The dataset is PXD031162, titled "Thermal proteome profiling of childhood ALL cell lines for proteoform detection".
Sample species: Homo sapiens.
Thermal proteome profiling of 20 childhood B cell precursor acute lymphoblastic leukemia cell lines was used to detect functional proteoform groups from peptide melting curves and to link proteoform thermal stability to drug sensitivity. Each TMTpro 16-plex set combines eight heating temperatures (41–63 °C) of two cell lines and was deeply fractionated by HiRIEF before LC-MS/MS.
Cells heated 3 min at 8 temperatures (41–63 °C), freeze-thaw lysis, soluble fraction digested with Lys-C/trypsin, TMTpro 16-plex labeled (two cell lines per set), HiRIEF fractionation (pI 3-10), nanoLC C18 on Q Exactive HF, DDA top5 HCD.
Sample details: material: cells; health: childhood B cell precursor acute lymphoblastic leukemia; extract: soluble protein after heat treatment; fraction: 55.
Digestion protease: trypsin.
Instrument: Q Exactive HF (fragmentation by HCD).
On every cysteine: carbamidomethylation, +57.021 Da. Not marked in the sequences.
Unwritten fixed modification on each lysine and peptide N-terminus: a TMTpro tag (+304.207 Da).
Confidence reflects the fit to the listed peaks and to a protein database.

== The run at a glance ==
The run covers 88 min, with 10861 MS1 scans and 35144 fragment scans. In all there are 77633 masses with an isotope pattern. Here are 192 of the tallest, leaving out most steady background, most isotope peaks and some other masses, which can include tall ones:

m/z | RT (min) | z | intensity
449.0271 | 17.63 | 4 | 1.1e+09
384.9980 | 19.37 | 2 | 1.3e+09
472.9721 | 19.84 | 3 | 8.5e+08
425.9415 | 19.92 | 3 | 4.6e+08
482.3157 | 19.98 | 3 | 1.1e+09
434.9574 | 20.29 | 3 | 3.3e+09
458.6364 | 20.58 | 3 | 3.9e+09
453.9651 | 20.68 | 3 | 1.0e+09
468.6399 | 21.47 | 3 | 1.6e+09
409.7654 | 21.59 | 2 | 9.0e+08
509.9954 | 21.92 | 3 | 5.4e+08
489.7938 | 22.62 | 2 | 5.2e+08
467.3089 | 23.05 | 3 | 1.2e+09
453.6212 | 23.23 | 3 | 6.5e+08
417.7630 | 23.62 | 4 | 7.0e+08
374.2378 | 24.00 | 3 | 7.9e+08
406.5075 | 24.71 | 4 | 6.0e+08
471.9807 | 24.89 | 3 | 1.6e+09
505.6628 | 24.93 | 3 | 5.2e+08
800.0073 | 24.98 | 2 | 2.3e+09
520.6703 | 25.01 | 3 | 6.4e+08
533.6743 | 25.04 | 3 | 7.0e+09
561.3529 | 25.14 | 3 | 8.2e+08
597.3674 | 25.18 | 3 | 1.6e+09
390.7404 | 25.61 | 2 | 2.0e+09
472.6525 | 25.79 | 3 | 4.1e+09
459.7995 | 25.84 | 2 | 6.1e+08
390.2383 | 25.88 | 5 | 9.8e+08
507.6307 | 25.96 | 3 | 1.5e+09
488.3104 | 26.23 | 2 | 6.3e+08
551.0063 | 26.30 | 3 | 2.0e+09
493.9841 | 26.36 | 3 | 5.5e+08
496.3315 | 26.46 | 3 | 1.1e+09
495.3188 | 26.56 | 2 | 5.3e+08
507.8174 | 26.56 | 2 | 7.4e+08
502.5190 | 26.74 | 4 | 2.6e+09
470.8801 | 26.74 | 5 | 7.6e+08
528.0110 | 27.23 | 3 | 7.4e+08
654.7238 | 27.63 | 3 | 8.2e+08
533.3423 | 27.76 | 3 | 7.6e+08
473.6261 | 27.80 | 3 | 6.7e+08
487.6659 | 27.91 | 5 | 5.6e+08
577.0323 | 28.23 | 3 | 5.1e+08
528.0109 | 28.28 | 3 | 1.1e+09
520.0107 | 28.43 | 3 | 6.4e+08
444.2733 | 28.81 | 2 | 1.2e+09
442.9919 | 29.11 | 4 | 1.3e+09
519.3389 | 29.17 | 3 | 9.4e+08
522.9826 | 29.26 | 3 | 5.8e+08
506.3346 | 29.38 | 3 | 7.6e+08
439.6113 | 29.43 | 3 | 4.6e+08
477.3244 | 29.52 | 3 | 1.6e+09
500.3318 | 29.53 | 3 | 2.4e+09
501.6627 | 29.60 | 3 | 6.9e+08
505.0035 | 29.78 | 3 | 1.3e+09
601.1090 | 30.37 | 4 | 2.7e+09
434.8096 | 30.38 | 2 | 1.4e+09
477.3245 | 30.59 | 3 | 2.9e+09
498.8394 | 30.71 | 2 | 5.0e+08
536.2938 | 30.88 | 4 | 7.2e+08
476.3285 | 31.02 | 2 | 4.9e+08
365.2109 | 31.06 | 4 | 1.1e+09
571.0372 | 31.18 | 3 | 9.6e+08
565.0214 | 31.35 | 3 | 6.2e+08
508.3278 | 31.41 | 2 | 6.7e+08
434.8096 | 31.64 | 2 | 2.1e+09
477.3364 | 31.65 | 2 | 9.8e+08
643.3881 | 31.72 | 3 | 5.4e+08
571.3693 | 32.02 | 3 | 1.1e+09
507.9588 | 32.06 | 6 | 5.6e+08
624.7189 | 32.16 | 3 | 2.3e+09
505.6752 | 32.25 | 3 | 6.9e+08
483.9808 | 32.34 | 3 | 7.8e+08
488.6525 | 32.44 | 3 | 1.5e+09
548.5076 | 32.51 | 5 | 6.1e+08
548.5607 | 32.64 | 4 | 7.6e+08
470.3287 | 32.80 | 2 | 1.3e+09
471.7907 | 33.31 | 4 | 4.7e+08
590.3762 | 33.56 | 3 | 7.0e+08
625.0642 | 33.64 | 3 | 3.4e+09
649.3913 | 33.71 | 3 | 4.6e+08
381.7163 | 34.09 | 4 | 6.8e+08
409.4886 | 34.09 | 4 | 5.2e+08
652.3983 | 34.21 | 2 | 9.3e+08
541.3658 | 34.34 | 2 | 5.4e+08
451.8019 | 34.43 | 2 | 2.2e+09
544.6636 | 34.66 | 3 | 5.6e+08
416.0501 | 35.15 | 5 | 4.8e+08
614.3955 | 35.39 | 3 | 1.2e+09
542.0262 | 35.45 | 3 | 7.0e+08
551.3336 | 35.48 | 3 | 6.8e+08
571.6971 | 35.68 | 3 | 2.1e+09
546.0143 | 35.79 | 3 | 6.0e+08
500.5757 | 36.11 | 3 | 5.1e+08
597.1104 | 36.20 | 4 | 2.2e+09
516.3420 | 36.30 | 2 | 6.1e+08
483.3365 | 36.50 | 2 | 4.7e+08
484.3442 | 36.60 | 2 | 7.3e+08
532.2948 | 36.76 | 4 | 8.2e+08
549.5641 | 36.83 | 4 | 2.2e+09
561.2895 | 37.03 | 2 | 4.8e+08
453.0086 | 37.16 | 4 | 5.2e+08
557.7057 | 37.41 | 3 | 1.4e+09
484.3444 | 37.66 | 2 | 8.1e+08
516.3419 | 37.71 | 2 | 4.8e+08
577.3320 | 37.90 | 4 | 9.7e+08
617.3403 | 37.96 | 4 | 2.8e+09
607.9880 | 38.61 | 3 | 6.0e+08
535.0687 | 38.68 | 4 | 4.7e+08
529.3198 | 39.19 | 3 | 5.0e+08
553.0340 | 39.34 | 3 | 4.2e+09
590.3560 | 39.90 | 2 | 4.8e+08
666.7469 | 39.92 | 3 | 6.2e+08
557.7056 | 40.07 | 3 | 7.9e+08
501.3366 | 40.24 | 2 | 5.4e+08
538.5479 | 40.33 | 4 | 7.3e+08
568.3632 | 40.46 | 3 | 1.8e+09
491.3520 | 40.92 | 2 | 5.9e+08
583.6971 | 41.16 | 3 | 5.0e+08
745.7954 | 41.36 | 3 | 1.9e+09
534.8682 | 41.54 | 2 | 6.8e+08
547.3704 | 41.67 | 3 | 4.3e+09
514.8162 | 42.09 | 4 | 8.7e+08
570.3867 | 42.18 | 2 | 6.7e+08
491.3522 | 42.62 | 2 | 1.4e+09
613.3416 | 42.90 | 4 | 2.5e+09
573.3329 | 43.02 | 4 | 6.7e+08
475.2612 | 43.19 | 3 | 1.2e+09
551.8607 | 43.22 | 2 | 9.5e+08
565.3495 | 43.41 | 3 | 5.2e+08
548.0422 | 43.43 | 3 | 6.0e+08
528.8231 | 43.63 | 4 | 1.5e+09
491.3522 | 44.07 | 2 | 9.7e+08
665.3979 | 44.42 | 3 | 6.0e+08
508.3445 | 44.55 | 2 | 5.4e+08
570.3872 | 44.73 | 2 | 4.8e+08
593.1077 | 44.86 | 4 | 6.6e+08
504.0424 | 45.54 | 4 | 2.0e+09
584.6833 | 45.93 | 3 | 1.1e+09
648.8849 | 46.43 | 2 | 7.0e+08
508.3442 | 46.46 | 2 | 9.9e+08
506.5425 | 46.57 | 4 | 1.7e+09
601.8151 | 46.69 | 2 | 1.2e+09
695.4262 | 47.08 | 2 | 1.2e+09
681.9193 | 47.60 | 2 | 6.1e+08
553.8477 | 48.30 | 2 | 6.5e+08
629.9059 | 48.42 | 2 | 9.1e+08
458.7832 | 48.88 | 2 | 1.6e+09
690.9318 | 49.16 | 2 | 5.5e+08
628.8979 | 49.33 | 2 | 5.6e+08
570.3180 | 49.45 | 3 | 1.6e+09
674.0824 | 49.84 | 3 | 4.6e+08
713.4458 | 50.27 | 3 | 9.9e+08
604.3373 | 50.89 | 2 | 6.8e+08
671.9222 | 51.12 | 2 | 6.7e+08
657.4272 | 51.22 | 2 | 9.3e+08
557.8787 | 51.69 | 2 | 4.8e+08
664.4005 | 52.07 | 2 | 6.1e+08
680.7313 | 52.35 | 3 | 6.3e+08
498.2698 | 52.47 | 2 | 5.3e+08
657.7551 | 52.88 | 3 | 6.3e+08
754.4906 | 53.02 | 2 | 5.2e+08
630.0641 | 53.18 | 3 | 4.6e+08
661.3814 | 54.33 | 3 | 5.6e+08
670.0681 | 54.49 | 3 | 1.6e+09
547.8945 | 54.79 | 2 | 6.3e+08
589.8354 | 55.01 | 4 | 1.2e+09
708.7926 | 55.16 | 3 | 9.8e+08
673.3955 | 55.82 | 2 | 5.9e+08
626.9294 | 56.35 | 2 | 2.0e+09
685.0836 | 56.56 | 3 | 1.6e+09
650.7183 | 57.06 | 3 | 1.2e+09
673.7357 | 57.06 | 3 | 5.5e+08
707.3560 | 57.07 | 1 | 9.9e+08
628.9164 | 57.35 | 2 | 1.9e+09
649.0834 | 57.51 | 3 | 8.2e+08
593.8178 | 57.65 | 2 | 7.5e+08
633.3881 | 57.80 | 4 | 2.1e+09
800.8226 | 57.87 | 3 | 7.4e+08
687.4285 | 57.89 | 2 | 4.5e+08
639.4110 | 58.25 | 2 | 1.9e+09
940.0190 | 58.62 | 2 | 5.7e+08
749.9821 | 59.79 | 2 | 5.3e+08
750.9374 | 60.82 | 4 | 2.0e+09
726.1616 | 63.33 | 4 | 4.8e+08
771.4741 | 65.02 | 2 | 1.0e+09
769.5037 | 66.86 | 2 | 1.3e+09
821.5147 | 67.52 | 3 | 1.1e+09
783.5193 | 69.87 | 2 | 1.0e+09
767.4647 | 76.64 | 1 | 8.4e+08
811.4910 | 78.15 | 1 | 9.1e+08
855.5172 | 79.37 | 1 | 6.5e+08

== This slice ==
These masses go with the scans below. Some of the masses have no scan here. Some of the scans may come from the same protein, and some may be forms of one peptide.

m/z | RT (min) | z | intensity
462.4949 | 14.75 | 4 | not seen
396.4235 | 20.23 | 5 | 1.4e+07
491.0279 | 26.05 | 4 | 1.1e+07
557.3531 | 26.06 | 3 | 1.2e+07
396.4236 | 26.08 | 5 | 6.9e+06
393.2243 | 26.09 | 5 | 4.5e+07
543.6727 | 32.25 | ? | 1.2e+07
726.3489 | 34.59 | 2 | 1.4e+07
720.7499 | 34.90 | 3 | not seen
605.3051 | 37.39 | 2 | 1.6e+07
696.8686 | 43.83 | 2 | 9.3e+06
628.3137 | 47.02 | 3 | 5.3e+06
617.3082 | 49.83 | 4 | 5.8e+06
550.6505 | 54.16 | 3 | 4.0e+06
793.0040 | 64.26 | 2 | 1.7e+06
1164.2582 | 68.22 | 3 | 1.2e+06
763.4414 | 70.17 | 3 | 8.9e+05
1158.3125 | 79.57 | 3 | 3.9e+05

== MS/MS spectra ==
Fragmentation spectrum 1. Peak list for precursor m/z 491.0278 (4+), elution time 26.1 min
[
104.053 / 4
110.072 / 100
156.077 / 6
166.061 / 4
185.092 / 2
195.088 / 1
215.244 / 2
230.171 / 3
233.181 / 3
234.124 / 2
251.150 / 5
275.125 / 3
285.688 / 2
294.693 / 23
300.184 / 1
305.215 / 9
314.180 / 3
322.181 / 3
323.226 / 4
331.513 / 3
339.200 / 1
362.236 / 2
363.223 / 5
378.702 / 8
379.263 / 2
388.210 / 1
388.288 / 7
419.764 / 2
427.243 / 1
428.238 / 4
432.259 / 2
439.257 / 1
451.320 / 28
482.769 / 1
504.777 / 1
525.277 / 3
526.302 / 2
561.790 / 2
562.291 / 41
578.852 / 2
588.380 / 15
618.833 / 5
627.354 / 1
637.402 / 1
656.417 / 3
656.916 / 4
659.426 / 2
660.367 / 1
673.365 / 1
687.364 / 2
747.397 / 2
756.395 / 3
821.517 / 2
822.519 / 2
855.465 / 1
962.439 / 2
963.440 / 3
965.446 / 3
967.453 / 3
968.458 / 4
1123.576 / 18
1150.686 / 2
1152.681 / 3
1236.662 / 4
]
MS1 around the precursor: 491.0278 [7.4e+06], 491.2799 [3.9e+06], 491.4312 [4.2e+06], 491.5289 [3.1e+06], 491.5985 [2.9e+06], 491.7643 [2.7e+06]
Proposed peptide: RSESLMDIHHK
Estimated probability: 0.99
Peak identities: 104.053: Imm-M, 110.072: Imm-H, 251.150: int IH, 275.125: int HH, 294.693: y2²⁺, 305.215: intact tag, 339.200: b3²⁺, 363.223: y3²⁺, 388.210: int IHH, 419.764: y4²⁺, 439.257: b5²⁺, 451.320: y1, 504.777: b6²⁺, 562.291: b7²⁺, 588.380: y2, 618.833: b8²⁺, 660.367: b3-NH3, 687.364: b9²⁺, 747.397: b4-NH3, 1123.576: b7, 1236.662: b8

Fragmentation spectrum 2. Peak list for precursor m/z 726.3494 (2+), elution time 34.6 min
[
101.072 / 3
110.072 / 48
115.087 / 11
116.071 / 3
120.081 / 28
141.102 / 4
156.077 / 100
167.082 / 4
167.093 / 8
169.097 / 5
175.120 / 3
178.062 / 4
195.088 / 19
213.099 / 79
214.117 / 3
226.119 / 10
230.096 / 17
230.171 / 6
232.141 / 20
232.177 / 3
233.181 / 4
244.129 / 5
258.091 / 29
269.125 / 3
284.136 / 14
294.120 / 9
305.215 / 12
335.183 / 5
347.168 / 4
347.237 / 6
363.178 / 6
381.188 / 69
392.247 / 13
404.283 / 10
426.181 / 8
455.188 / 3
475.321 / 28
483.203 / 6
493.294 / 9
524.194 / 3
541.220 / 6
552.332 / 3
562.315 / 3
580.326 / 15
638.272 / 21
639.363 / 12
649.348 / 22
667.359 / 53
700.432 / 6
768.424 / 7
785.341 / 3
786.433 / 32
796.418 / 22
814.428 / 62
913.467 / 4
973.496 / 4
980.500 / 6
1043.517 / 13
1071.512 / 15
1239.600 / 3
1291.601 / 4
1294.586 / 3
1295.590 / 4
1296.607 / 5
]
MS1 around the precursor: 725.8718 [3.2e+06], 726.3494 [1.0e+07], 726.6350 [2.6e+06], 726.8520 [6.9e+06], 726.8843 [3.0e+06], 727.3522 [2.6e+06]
Proposed peptide: STSSFPCPAGH
Estimated probability: 0.99
Peak identities: 110.072: Imm-H, 120.081: Imm-F, 141.102: int PA-CO, 156.077: y1, 169.097: int PA, 195.088: y2-H2O, 213.099: y2, 226.119: int PAG, 230.096: int PC-CO, 258.091: int PC, 284.136: y3, 305.215: intact tag, 363.178: y4-H2O, 381.188: y4, 392.247: b1, 426.181: int PCPA, 483.203: int PCPAG, 493.294: b2, 541.220: y5, 552.332: a3, 562.315: b3-H2O, 580.326: b3, 638.272: y6, 639.363: a4, 649.348: b4-H2O, 667.359: b4, 785.341: y7, 786.433: a5, 796.418: b5-H2O, 814.428: b5, 1043.517: a7, 1071.512: b7, 1239.600: b9

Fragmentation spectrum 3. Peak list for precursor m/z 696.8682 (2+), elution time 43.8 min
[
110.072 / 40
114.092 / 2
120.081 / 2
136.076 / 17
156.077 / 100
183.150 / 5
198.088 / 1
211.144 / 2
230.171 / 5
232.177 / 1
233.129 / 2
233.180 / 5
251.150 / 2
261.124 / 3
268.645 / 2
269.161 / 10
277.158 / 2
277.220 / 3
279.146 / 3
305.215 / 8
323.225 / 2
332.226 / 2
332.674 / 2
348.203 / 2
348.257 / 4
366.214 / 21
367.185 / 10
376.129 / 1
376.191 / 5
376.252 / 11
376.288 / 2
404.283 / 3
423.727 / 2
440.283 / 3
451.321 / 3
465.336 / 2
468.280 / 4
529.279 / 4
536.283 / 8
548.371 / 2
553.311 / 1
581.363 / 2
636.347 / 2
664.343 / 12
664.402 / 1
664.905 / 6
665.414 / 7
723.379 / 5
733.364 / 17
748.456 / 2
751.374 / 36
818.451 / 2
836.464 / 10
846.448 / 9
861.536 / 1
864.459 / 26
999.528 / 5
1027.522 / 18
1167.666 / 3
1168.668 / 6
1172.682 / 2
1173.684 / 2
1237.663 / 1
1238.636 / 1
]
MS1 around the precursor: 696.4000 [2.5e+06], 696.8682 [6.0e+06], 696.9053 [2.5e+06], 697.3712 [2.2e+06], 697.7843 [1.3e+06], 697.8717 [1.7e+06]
Proposed peptide: ACQSIYPLH
Estimated probability: 0.99
Peak identities: 110.072: Imm-H, 136.076: Imm-Y, 156.077: y1, 183.150: int PL-CO, 211.144: int PL, 233.129: int YP-CO, 251.150: y2-H2O, 261.124: int YP, 269.161: y2, 305.215: intact tag, 348.203: y3-H2O, 348.257: a1, 366.214: y3, 376.129: int CQS, 376.252: b1, 529.279: y4, 536.283: b2, 636.347: a3, 664.343: b3, 723.379: a4, 733.364: b4-H2O, 751.374: b4, 836.464: a5, 846.448: b5-H2O, 864.459: b5, 999.528: a6, 1027.522: b6, 1237.663: b8

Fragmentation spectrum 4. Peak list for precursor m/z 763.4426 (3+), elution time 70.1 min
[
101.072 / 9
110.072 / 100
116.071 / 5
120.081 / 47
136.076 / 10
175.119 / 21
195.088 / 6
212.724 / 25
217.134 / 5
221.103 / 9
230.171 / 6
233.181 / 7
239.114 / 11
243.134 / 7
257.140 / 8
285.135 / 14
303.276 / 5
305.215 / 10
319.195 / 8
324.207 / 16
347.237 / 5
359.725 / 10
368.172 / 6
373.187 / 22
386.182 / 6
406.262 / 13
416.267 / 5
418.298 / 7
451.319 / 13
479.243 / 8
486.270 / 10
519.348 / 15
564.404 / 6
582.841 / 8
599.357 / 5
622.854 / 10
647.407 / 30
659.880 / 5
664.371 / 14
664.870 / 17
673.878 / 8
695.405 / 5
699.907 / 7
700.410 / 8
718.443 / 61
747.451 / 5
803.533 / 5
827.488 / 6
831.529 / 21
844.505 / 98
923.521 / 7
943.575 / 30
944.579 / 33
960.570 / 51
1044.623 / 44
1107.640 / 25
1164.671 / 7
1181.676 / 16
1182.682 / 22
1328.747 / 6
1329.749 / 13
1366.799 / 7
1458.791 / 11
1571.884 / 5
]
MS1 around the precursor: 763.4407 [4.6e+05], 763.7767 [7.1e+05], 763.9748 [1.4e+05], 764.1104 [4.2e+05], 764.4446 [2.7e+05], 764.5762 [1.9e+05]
Proposed peptide: TLQALEFHTVPFQLLAR
Estimated probability: 0.99
Peak identities: 101.072: Imm-Q, 110.072: Imm-H, 120.081: Imm-F, 175.119: y1, 221.103: int HT-H2O, 239.114: int HT, 243.134: int LE, 257.140: int FH-CO, 285.135: int FH, 305.215: intact tag, 368.172: int FHT-H2O, 373.187: int PFQ, 386.182: int FHT, 406.262: b1, 486.270: int PFQL, 519.348: b2, 599.357: int PFQLL, 622.854: b8²⁺, 647.407: b3, 664.371: b9-H2O²⁺, 664.870: b9-H2O²⁺ isotope, 718.443: b4, 747.451: y6, 803.533: a5, 831.529: b5, 844.505: y7, 943.575: y8, 944.579: y8 isotope, 960.570: b6, 1044.623: y9, 1107.640: b7, 1181.676: y10, 1182.682: y10 isotope, 1328.747: y11

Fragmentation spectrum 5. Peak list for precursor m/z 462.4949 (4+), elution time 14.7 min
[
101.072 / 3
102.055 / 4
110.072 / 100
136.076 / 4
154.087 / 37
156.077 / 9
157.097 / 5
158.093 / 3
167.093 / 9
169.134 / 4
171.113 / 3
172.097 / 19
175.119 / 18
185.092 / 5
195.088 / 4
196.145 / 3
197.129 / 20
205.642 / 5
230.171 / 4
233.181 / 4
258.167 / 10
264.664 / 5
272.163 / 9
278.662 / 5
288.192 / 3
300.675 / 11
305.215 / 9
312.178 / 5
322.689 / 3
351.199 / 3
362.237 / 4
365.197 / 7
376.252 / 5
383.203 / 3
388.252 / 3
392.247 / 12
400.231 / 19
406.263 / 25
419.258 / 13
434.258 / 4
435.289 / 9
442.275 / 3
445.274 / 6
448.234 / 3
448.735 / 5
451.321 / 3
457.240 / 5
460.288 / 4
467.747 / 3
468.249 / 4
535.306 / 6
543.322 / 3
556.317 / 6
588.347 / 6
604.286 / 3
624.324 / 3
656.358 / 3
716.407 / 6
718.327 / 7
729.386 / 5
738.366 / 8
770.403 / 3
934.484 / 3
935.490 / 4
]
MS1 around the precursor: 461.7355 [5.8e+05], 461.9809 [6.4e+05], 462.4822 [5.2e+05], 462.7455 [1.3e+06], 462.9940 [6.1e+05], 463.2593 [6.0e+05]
Proposed peptide: THGEPSPVNSHPQR
Estimated probability: 0.99
Peak identities: 101.072: Imm-Q, 102.055: Imm-E, 110.072: Imm-H, 157.097: int PS-CO, 158.093: y1-NH3, 167.093: int HG-CO, 169.134: int PV-CO, 175.119: y1, 185.092: int PS, 195.088: int HG, 197.129: int PV, 272.163: b2²⁺, 300.675: b3²⁺, 305.215: intact tag, 365.197: b4²⁺, 383.203: y3-NH3, 400.231: y3, 406.263: b1, 448.234: b6-H2O²⁺, 457.240: b6²⁺, 467.747: y8²⁺, 543.322: b2, 624.324: y5, 729.386: b4, 738.366: y6, 934.484: y8

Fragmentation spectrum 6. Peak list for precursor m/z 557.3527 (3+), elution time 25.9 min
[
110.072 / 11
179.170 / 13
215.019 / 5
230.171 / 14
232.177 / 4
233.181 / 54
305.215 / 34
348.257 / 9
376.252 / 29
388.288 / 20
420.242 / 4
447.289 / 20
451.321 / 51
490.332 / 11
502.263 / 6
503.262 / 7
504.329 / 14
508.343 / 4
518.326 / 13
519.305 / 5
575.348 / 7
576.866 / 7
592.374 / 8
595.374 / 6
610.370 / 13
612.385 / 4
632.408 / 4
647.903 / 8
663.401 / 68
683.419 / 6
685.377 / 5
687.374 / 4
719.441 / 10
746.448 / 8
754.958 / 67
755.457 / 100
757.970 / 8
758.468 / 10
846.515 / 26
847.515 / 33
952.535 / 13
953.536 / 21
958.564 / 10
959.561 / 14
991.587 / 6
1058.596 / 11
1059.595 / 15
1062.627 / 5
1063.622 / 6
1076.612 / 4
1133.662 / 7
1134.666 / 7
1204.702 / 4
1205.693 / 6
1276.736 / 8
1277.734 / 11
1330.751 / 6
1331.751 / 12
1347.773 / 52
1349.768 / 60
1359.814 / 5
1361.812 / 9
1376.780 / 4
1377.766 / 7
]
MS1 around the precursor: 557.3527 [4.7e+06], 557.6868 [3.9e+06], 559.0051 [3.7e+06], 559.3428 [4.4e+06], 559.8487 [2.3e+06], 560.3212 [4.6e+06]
Proposed peptide: AAAGKPDK
Estimated probability: 0.99
Peak identities: 305.215: intact tag, 348.257: a1, 376.252: b1, 447.289: b2, 451.321: y1, 490.332: a3, 504.329: b5²⁺, 518.326: b3, 575.348: b4, 576.866: y5²⁺, 610.370: b7²⁺, 612.385: y6²⁺, 632.408: int AAGK, 647.903: y7²⁺, 663.401: y3

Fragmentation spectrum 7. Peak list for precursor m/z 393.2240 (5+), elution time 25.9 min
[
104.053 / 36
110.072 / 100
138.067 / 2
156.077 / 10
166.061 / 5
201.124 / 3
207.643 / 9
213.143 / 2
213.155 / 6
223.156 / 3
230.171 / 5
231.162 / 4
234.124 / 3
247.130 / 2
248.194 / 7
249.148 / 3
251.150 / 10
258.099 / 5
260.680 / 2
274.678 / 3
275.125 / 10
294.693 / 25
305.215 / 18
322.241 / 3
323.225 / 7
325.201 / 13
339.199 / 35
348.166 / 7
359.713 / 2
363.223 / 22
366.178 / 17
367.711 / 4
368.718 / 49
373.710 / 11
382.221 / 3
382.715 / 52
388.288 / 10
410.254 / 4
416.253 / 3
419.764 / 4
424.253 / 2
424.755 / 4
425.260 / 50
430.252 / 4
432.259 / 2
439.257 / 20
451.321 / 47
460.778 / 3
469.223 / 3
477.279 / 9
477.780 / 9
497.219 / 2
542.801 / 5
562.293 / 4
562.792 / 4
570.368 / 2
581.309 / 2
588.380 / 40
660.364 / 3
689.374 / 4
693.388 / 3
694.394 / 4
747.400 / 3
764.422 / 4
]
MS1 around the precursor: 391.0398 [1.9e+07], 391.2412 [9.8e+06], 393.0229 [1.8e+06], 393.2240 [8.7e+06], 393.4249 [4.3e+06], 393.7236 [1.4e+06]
Proposed peptide: RSESLMDIHHK as its M+1 isotope
Estimated probability: 0.99
Peak identities: 104.053: Imm-M, 110.072: Imm-H, 201.124: int SL, 223.156: int IH-CO, 231.162: b1²⁺, 247.130: int HH-CO, 251.150: int IH, 274.678: b2²⁺, 275.125: int HH, 294.693: y2²⁺, 305.215: intact tag, 339.199: b3²⁺, 363.223: y3²⁺, 366.178: int DIH, 373.710: b4-H2O²⁺, 382.715: b4²⁺, 419.764: y4²⁺, 430.252: b5-H2O²⁺, 439.257: b5²⁺, 451.321: y1, 477.279: y5²⁺, 477.780: y5²⁺ isotope, 497.219: int MDIH, 542.801: y6²⁺, 562.293: b7²⁺, 562.792: b7²⁺ isotope, 570.368: y2-H2O, 588.380: y2, 660.364: b3-NH3, 747.400: b4-NH3, 764.422: b4

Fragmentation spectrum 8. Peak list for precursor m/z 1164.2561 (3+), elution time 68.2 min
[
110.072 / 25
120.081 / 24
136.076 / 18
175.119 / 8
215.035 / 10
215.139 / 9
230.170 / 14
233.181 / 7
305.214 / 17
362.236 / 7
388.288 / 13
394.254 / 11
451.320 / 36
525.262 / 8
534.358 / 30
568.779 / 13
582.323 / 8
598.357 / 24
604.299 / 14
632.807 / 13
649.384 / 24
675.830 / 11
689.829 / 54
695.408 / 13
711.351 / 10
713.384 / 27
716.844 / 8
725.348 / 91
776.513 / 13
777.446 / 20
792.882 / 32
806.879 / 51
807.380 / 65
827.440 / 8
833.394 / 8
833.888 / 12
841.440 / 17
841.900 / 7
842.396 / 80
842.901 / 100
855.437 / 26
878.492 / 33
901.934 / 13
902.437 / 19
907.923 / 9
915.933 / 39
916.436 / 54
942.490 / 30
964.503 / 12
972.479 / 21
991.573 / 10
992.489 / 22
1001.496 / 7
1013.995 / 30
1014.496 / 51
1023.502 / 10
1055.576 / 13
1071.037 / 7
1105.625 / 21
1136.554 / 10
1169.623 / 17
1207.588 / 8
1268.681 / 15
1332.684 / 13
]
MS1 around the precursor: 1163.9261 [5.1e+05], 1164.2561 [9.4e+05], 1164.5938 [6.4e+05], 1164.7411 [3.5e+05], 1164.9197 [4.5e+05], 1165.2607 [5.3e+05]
Proposed peptide: GYGLCHGSAGNAYAFLTLYNLTQDM(ox)K as its M+1 isotope
Estimated probability: 0.99
Peak identities: 110.072: Imm-H, 120.081: Imm-F, 136.076: Imm-Y, 215.139: int LT, 305.214: intact tag, 362.236: b1, 451.320: y1, 525.262: b7²⁺, 534.358: y2-CH4SO, 568.779: b8²⁺, 582.323: b3, 598.357: y2, 604.299: b9²⁺, 632.807: b10²⁺, 649.384: y3-CH4SO, 689.829: b11²⁺, 695.408: b4, 713.384: y3, 725.348: b12²⁺, 777.446: y4-CH4SO, 806.879: b13²⁺, 807.380: b13²⁺ isotope, 827.440: a5, 833.394: b14-H2O²⁺, 833.888: b14-NH3²⁺, 841.440: y4, 842.396: b14²⁺, 842.901: b14²⁺ isotope, 855.437: b5, 878.492: y5-CH4SO, 915.933: b15²⁺, 916.436: b15²⁺ isotope, 942.490: y5, 964.503: a6, 972.479: b16²⁺, 991.573: y6-CH4SO, 992.489: b6, 1013.995: b17-H2O²⁺, 1014.496: b17-H2O²⁺ isotope, 1055.576: y6, 1071.037: b18-NH3²⁺, 1105.625: y7-CH4SO, 1136.554: b8, 1169.623: y7, 1207.588: b9, 1268.681: y8-CH4SO, 1332.684: y8

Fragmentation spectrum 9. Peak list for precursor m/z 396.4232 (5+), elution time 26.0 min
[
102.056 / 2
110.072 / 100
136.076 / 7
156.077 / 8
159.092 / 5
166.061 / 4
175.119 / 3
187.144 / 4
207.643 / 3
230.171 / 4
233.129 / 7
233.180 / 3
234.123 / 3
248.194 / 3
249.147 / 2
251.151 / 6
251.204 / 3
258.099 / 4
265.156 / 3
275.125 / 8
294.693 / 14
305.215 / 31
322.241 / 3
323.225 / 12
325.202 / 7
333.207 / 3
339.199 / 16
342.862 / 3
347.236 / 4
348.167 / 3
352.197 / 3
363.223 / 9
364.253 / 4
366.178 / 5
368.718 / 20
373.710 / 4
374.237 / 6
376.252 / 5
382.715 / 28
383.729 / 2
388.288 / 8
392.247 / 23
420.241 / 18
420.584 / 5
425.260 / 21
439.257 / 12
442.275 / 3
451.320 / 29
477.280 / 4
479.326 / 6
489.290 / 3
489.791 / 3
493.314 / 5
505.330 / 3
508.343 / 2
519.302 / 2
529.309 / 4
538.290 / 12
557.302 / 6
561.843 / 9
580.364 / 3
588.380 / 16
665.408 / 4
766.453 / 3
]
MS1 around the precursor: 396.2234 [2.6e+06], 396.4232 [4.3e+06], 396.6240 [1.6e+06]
Proposed peptide: RSESLM(ox)DIHHK as its M+1 isotope
Estimated probability: 0.99
Peak identities: 102.056: Imm-E, 110.072: Imm-H, 251.151: int IH, 275.125: int HH, 294.693: y2²⁺, 305.215: intact tag, 339.199: b3²⁺, 363.223: y3²⁺, 366.178: int DIH, 373.710: b4-H2O²⁺, 382.715: b4²⁺, 439.257: b5²⁺, 451.320: y1, 477.280: y5²⁺, 588.380: y2

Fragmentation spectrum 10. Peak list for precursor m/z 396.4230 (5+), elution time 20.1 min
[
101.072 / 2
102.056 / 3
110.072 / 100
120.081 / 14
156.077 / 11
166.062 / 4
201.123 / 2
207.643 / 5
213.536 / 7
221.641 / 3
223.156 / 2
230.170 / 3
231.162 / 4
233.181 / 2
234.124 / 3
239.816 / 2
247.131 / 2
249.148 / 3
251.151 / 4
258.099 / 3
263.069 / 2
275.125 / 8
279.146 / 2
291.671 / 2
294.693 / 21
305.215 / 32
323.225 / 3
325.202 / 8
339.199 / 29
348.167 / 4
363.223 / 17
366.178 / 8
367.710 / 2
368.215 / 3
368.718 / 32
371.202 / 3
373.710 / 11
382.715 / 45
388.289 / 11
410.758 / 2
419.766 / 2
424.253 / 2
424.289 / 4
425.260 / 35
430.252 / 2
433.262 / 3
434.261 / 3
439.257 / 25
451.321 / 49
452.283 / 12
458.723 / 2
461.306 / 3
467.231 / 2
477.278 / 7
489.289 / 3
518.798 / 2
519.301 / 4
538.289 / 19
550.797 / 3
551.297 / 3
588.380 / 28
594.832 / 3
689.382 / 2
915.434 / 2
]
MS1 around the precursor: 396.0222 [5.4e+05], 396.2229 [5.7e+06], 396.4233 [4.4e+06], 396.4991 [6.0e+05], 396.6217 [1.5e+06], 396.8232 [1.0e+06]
Proposed peptide: RSESLM(ox)DIHHK as its M+1 isotope
Estimated probability: 0.99
Peak identities: 102.056: Imm-E, 110.072: Imm-H, 201.123: int SL, 223.156: int IH-CO, 231.162: b1²⁺, 247.131: int HH-CO, 251.151: int IH, 263.069: int M(ox)D, 275.125: int HH, 294.693: y2²⁺, 305.215: intact tag, 339.199: b3²⁺, 363.223: y3²⁺, 366.178: int DIH, 373.710: b4-H2O²⁺, 382.715: b4²⁺, 419.766: y4²⁺, 430.252: b5-H2O²⁺, 439.257: b5²⁺, 451.321: y1, 477.278: y5²⁺, 518.798: y6-CH4SO²⁺, 519.301: y6-CH4SO²⁺ isotope, 550.797: y6²⁺, 551.297: y6²⁺ isotope, 588.380: y2

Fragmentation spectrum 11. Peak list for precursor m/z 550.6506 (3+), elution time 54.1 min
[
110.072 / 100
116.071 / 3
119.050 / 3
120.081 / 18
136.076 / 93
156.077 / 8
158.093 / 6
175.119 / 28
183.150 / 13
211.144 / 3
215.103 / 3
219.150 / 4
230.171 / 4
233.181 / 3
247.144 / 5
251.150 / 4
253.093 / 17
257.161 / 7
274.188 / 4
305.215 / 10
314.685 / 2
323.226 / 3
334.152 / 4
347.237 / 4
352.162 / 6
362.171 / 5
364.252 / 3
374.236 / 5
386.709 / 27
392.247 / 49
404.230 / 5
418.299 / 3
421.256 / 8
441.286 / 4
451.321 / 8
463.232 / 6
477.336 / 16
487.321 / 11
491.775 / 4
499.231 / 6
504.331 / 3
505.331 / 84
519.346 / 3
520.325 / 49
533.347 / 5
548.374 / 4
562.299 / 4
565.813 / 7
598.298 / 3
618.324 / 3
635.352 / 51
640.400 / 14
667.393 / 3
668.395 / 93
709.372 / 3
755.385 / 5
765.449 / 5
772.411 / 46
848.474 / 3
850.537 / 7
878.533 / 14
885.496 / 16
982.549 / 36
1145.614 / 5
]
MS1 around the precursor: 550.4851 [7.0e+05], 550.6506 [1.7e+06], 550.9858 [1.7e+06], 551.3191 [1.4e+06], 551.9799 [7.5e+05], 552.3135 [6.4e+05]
Proposed peptide: SIYPLHDVFVR
Estimated probability: 0.99
Peak identities: 110.072: Imm-H, 120.081: Imm-F, 136.076: Imm-Y, 158.093: y1-NH3, 175.119: y1, 183.150: int PL-CO, 211.144: int PL, 215.103: int DV, 219.150: int VF-CO, 247.144: int VF, 251.150: int LH, 253.093: int HD, 257.161: y2-NH3, 274.188: y2, 305.215: intact tag, 352.162: int HDV, 362.171: int DVF, 364.252: a1, 386.709: y6²⁺, 392.247: b1, 404.230: y3-NH3, 421.256: y3, 463.232: int PLHD, 477.336: a2, 487.321: b2-H2O, 491.775: y8²⁺, 499.231: int HDVF, 505.331: b2, 520.325: y4, 562.299: int PLHDV, 565.813: b7²⁺, 618.324: y5-NH3, 635.352: y5, 640.400: a3, 668.395: b3, 709.372: int PLHDVF, 755.385: y6-NH3, 765.449: b4, 772.411: y6, 850.537: a5, 878.533: b5, 885.496: y7, 982.549: y8, 1145.614: y9

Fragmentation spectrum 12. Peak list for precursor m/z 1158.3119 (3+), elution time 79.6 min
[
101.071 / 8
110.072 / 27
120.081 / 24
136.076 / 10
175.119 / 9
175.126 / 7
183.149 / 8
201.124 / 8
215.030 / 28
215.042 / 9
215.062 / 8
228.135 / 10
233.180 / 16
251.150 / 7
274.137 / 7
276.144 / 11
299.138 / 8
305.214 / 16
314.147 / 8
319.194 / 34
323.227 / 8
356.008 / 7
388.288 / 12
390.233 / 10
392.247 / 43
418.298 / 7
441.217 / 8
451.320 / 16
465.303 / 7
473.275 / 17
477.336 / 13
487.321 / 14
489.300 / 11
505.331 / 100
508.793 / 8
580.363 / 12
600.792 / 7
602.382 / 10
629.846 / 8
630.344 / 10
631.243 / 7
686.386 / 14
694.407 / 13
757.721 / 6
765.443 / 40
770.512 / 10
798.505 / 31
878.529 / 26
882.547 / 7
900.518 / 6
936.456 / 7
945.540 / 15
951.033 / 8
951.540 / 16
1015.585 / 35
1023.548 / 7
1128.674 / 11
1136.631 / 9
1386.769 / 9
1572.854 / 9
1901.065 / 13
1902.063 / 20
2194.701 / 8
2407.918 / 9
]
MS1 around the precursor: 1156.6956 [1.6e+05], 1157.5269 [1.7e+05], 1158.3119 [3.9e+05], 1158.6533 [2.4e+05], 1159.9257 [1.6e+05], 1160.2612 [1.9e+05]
Proposed peptide: SLPPVM(ox)AQN(deam)LSIPLAFACLLHLANEK
Estimated probability: 0.55
Runners-up: SLPPVM(ox)AQNLSIPLAFACLLHLANEK as its M+1 isotope (confidence 0.30); SLPPVM(ox)AQ(deam)NLSIPLAFACLLHLANEK (confidence 0.05)
A deamidated peptide is hard to tell from a heavier isotope of the unmodified one.
Peak identities (top candidate): 101.071: Imm-Q, 110.072: Imm-H, 120.081: Imm-F, 201.124: int LS, 251.150: int LH, 305.214: intact tag, 392.247: b1, 441.217: int PPVM(ox), 451.320: y1, 477.336: a2, 487.321: b2-H2O, 505.331: b2, 580.363: y2, 602.382: b3, 694.407: y3, 765.443: y4, 770.512: a5, 798.505: b5, 878.529: y5, 945.540: b6, 951.033: y14²⁺, 951.540: y14²⁺ isotope, 1015.585: y6, 1128.674: y7, 1572.854: b12, 1901.065: y14, 1902.063: y14 isotope

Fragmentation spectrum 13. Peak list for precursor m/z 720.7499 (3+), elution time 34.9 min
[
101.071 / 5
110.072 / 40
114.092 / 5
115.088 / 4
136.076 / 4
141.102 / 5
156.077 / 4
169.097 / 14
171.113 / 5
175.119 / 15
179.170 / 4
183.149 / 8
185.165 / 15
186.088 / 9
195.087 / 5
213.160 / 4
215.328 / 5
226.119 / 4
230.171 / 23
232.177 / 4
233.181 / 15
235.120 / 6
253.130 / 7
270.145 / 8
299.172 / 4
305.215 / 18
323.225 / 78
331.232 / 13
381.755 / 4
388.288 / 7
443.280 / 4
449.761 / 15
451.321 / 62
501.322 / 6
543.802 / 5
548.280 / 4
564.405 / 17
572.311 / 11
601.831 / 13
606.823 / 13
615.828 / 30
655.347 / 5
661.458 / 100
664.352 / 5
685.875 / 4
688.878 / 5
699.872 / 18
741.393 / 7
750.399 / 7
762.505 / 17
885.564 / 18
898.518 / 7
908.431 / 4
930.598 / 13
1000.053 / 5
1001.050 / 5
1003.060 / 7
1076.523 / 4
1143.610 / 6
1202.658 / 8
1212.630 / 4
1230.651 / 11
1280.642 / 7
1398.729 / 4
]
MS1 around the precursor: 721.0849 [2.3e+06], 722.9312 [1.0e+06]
Proposed peptide: not identified

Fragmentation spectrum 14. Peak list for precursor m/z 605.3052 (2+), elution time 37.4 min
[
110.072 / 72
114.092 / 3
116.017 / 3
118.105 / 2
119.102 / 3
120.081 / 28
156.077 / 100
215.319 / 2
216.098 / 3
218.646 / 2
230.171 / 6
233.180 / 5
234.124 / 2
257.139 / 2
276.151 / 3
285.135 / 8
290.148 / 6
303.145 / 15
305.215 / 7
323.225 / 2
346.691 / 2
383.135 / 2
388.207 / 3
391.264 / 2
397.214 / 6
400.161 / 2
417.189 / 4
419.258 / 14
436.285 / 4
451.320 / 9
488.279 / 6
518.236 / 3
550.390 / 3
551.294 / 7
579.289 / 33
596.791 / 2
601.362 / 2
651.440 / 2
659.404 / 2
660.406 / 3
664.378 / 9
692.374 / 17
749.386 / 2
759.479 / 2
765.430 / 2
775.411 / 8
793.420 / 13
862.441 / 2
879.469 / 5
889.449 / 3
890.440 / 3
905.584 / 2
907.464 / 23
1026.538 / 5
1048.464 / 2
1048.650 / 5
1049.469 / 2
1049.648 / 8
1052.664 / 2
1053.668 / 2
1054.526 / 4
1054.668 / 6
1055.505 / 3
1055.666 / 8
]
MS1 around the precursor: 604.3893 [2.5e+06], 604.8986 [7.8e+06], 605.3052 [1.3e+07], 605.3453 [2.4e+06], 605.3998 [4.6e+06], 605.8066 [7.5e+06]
Proposed peptide: NCLTNFH
Estimated probability: 0.99
Peak identities: 110.072: Imm-H, 120.081: Imm-F, 156.077: y1, 216.098: int TN, 285.135: y2-H2O, 303.145: y2, 305.215: intact tag, 391.264: a1, 400.161: y3-NH3, 417.189: y3, 419.258: b1, 518.236: y4, 551.294: a2, 579.289: b2, 596.791: parent-NH3²⁺, 664.378: a3, 692.374: b3, 765.430: a4, 775.411: b4-H2O, 793.420: b4, 879.469: a5, 889.449: b5-H2O, 890.440: b5-NH3, 907.464: b5, 1026.538: a6, 1054.526: b6

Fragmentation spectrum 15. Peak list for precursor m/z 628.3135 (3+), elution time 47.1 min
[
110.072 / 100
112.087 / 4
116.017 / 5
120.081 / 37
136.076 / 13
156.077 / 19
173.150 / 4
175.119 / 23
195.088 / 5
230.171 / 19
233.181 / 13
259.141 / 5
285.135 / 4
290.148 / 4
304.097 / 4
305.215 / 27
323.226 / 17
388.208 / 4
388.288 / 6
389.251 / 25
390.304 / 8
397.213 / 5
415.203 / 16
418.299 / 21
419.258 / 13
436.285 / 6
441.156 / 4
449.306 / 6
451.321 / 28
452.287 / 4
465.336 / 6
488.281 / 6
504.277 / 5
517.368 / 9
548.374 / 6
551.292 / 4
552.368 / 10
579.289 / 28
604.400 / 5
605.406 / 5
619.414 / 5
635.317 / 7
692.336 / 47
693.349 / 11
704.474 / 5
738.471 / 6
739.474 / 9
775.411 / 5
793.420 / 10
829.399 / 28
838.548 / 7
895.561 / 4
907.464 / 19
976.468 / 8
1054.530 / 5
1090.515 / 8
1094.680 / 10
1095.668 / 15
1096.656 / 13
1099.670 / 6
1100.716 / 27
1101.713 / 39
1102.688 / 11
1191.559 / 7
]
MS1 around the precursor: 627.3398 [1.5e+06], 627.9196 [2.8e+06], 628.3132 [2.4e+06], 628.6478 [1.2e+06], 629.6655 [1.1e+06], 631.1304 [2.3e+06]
Against scan 14, the neutral mass is about 673.32 Da heavier. Shared peaks include that scan's b1, b2, b4, b5 and b6. Moved by the same mass: scan 14's y1 to 829.399 (y7 here), y2 to 976.468 (y8 here), y3 to 1090.515 (y9 here), y4 to 1191.559 (y10 here).
Proposed peptide: NCLTNFHGMDLTR
Estimated probability: 0.99
Peak identities: 110.072: Imm-H, 112.087: Imm-R-NH3, 120.081: Imm-F, 175.119: y1, 195.088: int HG, 259.141: y2-NH3, 285.135: int FH, 304.097: int GMD, 305.215: intact tag, 389.251: y3, 415.203: y7²⁺, 419.258: b1, 441.156: int HGMD, 504.277: y4, 551.292: a2, 579.289: b2, 635.317: y5, 692.336: y6, 775.411: b4-H2O, 793.420: b4, 829.399: y7, 907.464: b5, 976.468: y8, 1054.530: b6, 1090.515: y9, 1191.559: y10

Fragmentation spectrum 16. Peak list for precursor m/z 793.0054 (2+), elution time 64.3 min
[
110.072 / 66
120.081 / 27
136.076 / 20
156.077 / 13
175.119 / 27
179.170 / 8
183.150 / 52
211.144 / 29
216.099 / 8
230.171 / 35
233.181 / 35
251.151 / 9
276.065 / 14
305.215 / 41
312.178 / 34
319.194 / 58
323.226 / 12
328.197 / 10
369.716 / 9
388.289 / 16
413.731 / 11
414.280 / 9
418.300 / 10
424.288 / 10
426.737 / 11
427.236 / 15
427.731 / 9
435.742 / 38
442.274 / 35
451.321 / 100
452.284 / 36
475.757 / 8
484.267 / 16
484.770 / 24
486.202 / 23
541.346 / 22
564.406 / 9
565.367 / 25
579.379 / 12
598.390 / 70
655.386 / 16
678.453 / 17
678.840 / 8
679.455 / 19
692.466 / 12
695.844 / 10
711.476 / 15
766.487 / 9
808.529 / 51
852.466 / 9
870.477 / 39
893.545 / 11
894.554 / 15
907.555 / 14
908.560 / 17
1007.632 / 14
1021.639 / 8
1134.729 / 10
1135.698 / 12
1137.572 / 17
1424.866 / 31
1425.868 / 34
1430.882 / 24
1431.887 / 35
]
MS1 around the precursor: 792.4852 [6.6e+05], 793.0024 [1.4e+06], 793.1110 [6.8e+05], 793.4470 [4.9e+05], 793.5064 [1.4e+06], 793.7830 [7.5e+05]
Proposed peptide: FLLSQLQK
Estimated probability: 0.98
Peak identities: 120.081: Imm-F, 305.215: intact tag, 424.288: a1, 451.321: y1, 452.284: b1, 565.367: b2, 579.379: y2, 678.453: b3, 692.466: y3, 893.545: b5, 907.555: y5
Apparently also in the isolation window: HVNTNPLCDLTPIFK (3+, m/z 793.11): 541.346: b2, 598.390: y2, 655.386: b3, 711.476: y3, 808.529: y4, 870.477: b5

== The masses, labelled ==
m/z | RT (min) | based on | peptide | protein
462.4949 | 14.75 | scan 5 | THGEPSPVNSHPQR | GFPT1
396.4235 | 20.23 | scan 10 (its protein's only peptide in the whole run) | RSESLM(ox)DIHHK as its M+1 isotope | GPALPP1 (rests on one peptide)
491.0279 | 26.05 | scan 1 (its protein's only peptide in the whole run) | RSESLMDIHHK | GPALPP1 (rests on one peptide)
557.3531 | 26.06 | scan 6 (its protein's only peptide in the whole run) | AAAGKPDK | CHFR (rests on one peptide)
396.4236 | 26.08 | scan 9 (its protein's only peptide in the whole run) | RSESLM(ox)DIHHK as its M+1 isotope | GPALPP1 (rests on one peptide)
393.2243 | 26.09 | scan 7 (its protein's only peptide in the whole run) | RSESLMDIHHK as its M+1 isotope | GPALPP1 (rests on one peptide)
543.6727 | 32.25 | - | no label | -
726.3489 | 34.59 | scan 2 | STSSFPCPAGH | LGALS3BP
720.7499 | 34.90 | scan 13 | no label | -
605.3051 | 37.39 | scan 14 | NCLTNFH | RPS3A
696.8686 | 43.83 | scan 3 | ACQSIYPLH | RPS3A
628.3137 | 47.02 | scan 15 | NCLTNFHGMDLTR | RPS3A
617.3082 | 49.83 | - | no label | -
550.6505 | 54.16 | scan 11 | SIYPLHDVFVR | RPS3A
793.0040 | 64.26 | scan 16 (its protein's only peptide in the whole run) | FLLSQLQK | OAS2 (rests on one peptide)
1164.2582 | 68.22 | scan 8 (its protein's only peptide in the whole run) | GYGLCHGSAGNAYAFLTLYNLTQDM(ox)K as its M+1 isotope | LANCL1 (rests on one peptide)
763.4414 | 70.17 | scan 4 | TLQALEFHTVPFQLLAR | LGALS3BP
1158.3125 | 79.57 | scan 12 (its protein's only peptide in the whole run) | SLPPVM(ox)AQN(deam)LSIPLAFACLLHLANEK (uncertain) | NCAPH (rests on one peptide)

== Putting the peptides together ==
- Scans 2 and 4: 2 peptides of Galectin-3-binding protein (LGALS3BP, Q08380). These scans cover residues 377-393 and 555-565 of its 585 residues.
- Scans 3, 11, 14 and 15: 4 peptides of Small ribosomal subunit protein eS1 (RPS3A, P61247). These scans cover residues 95-107 and 200-213 of its 264 residues.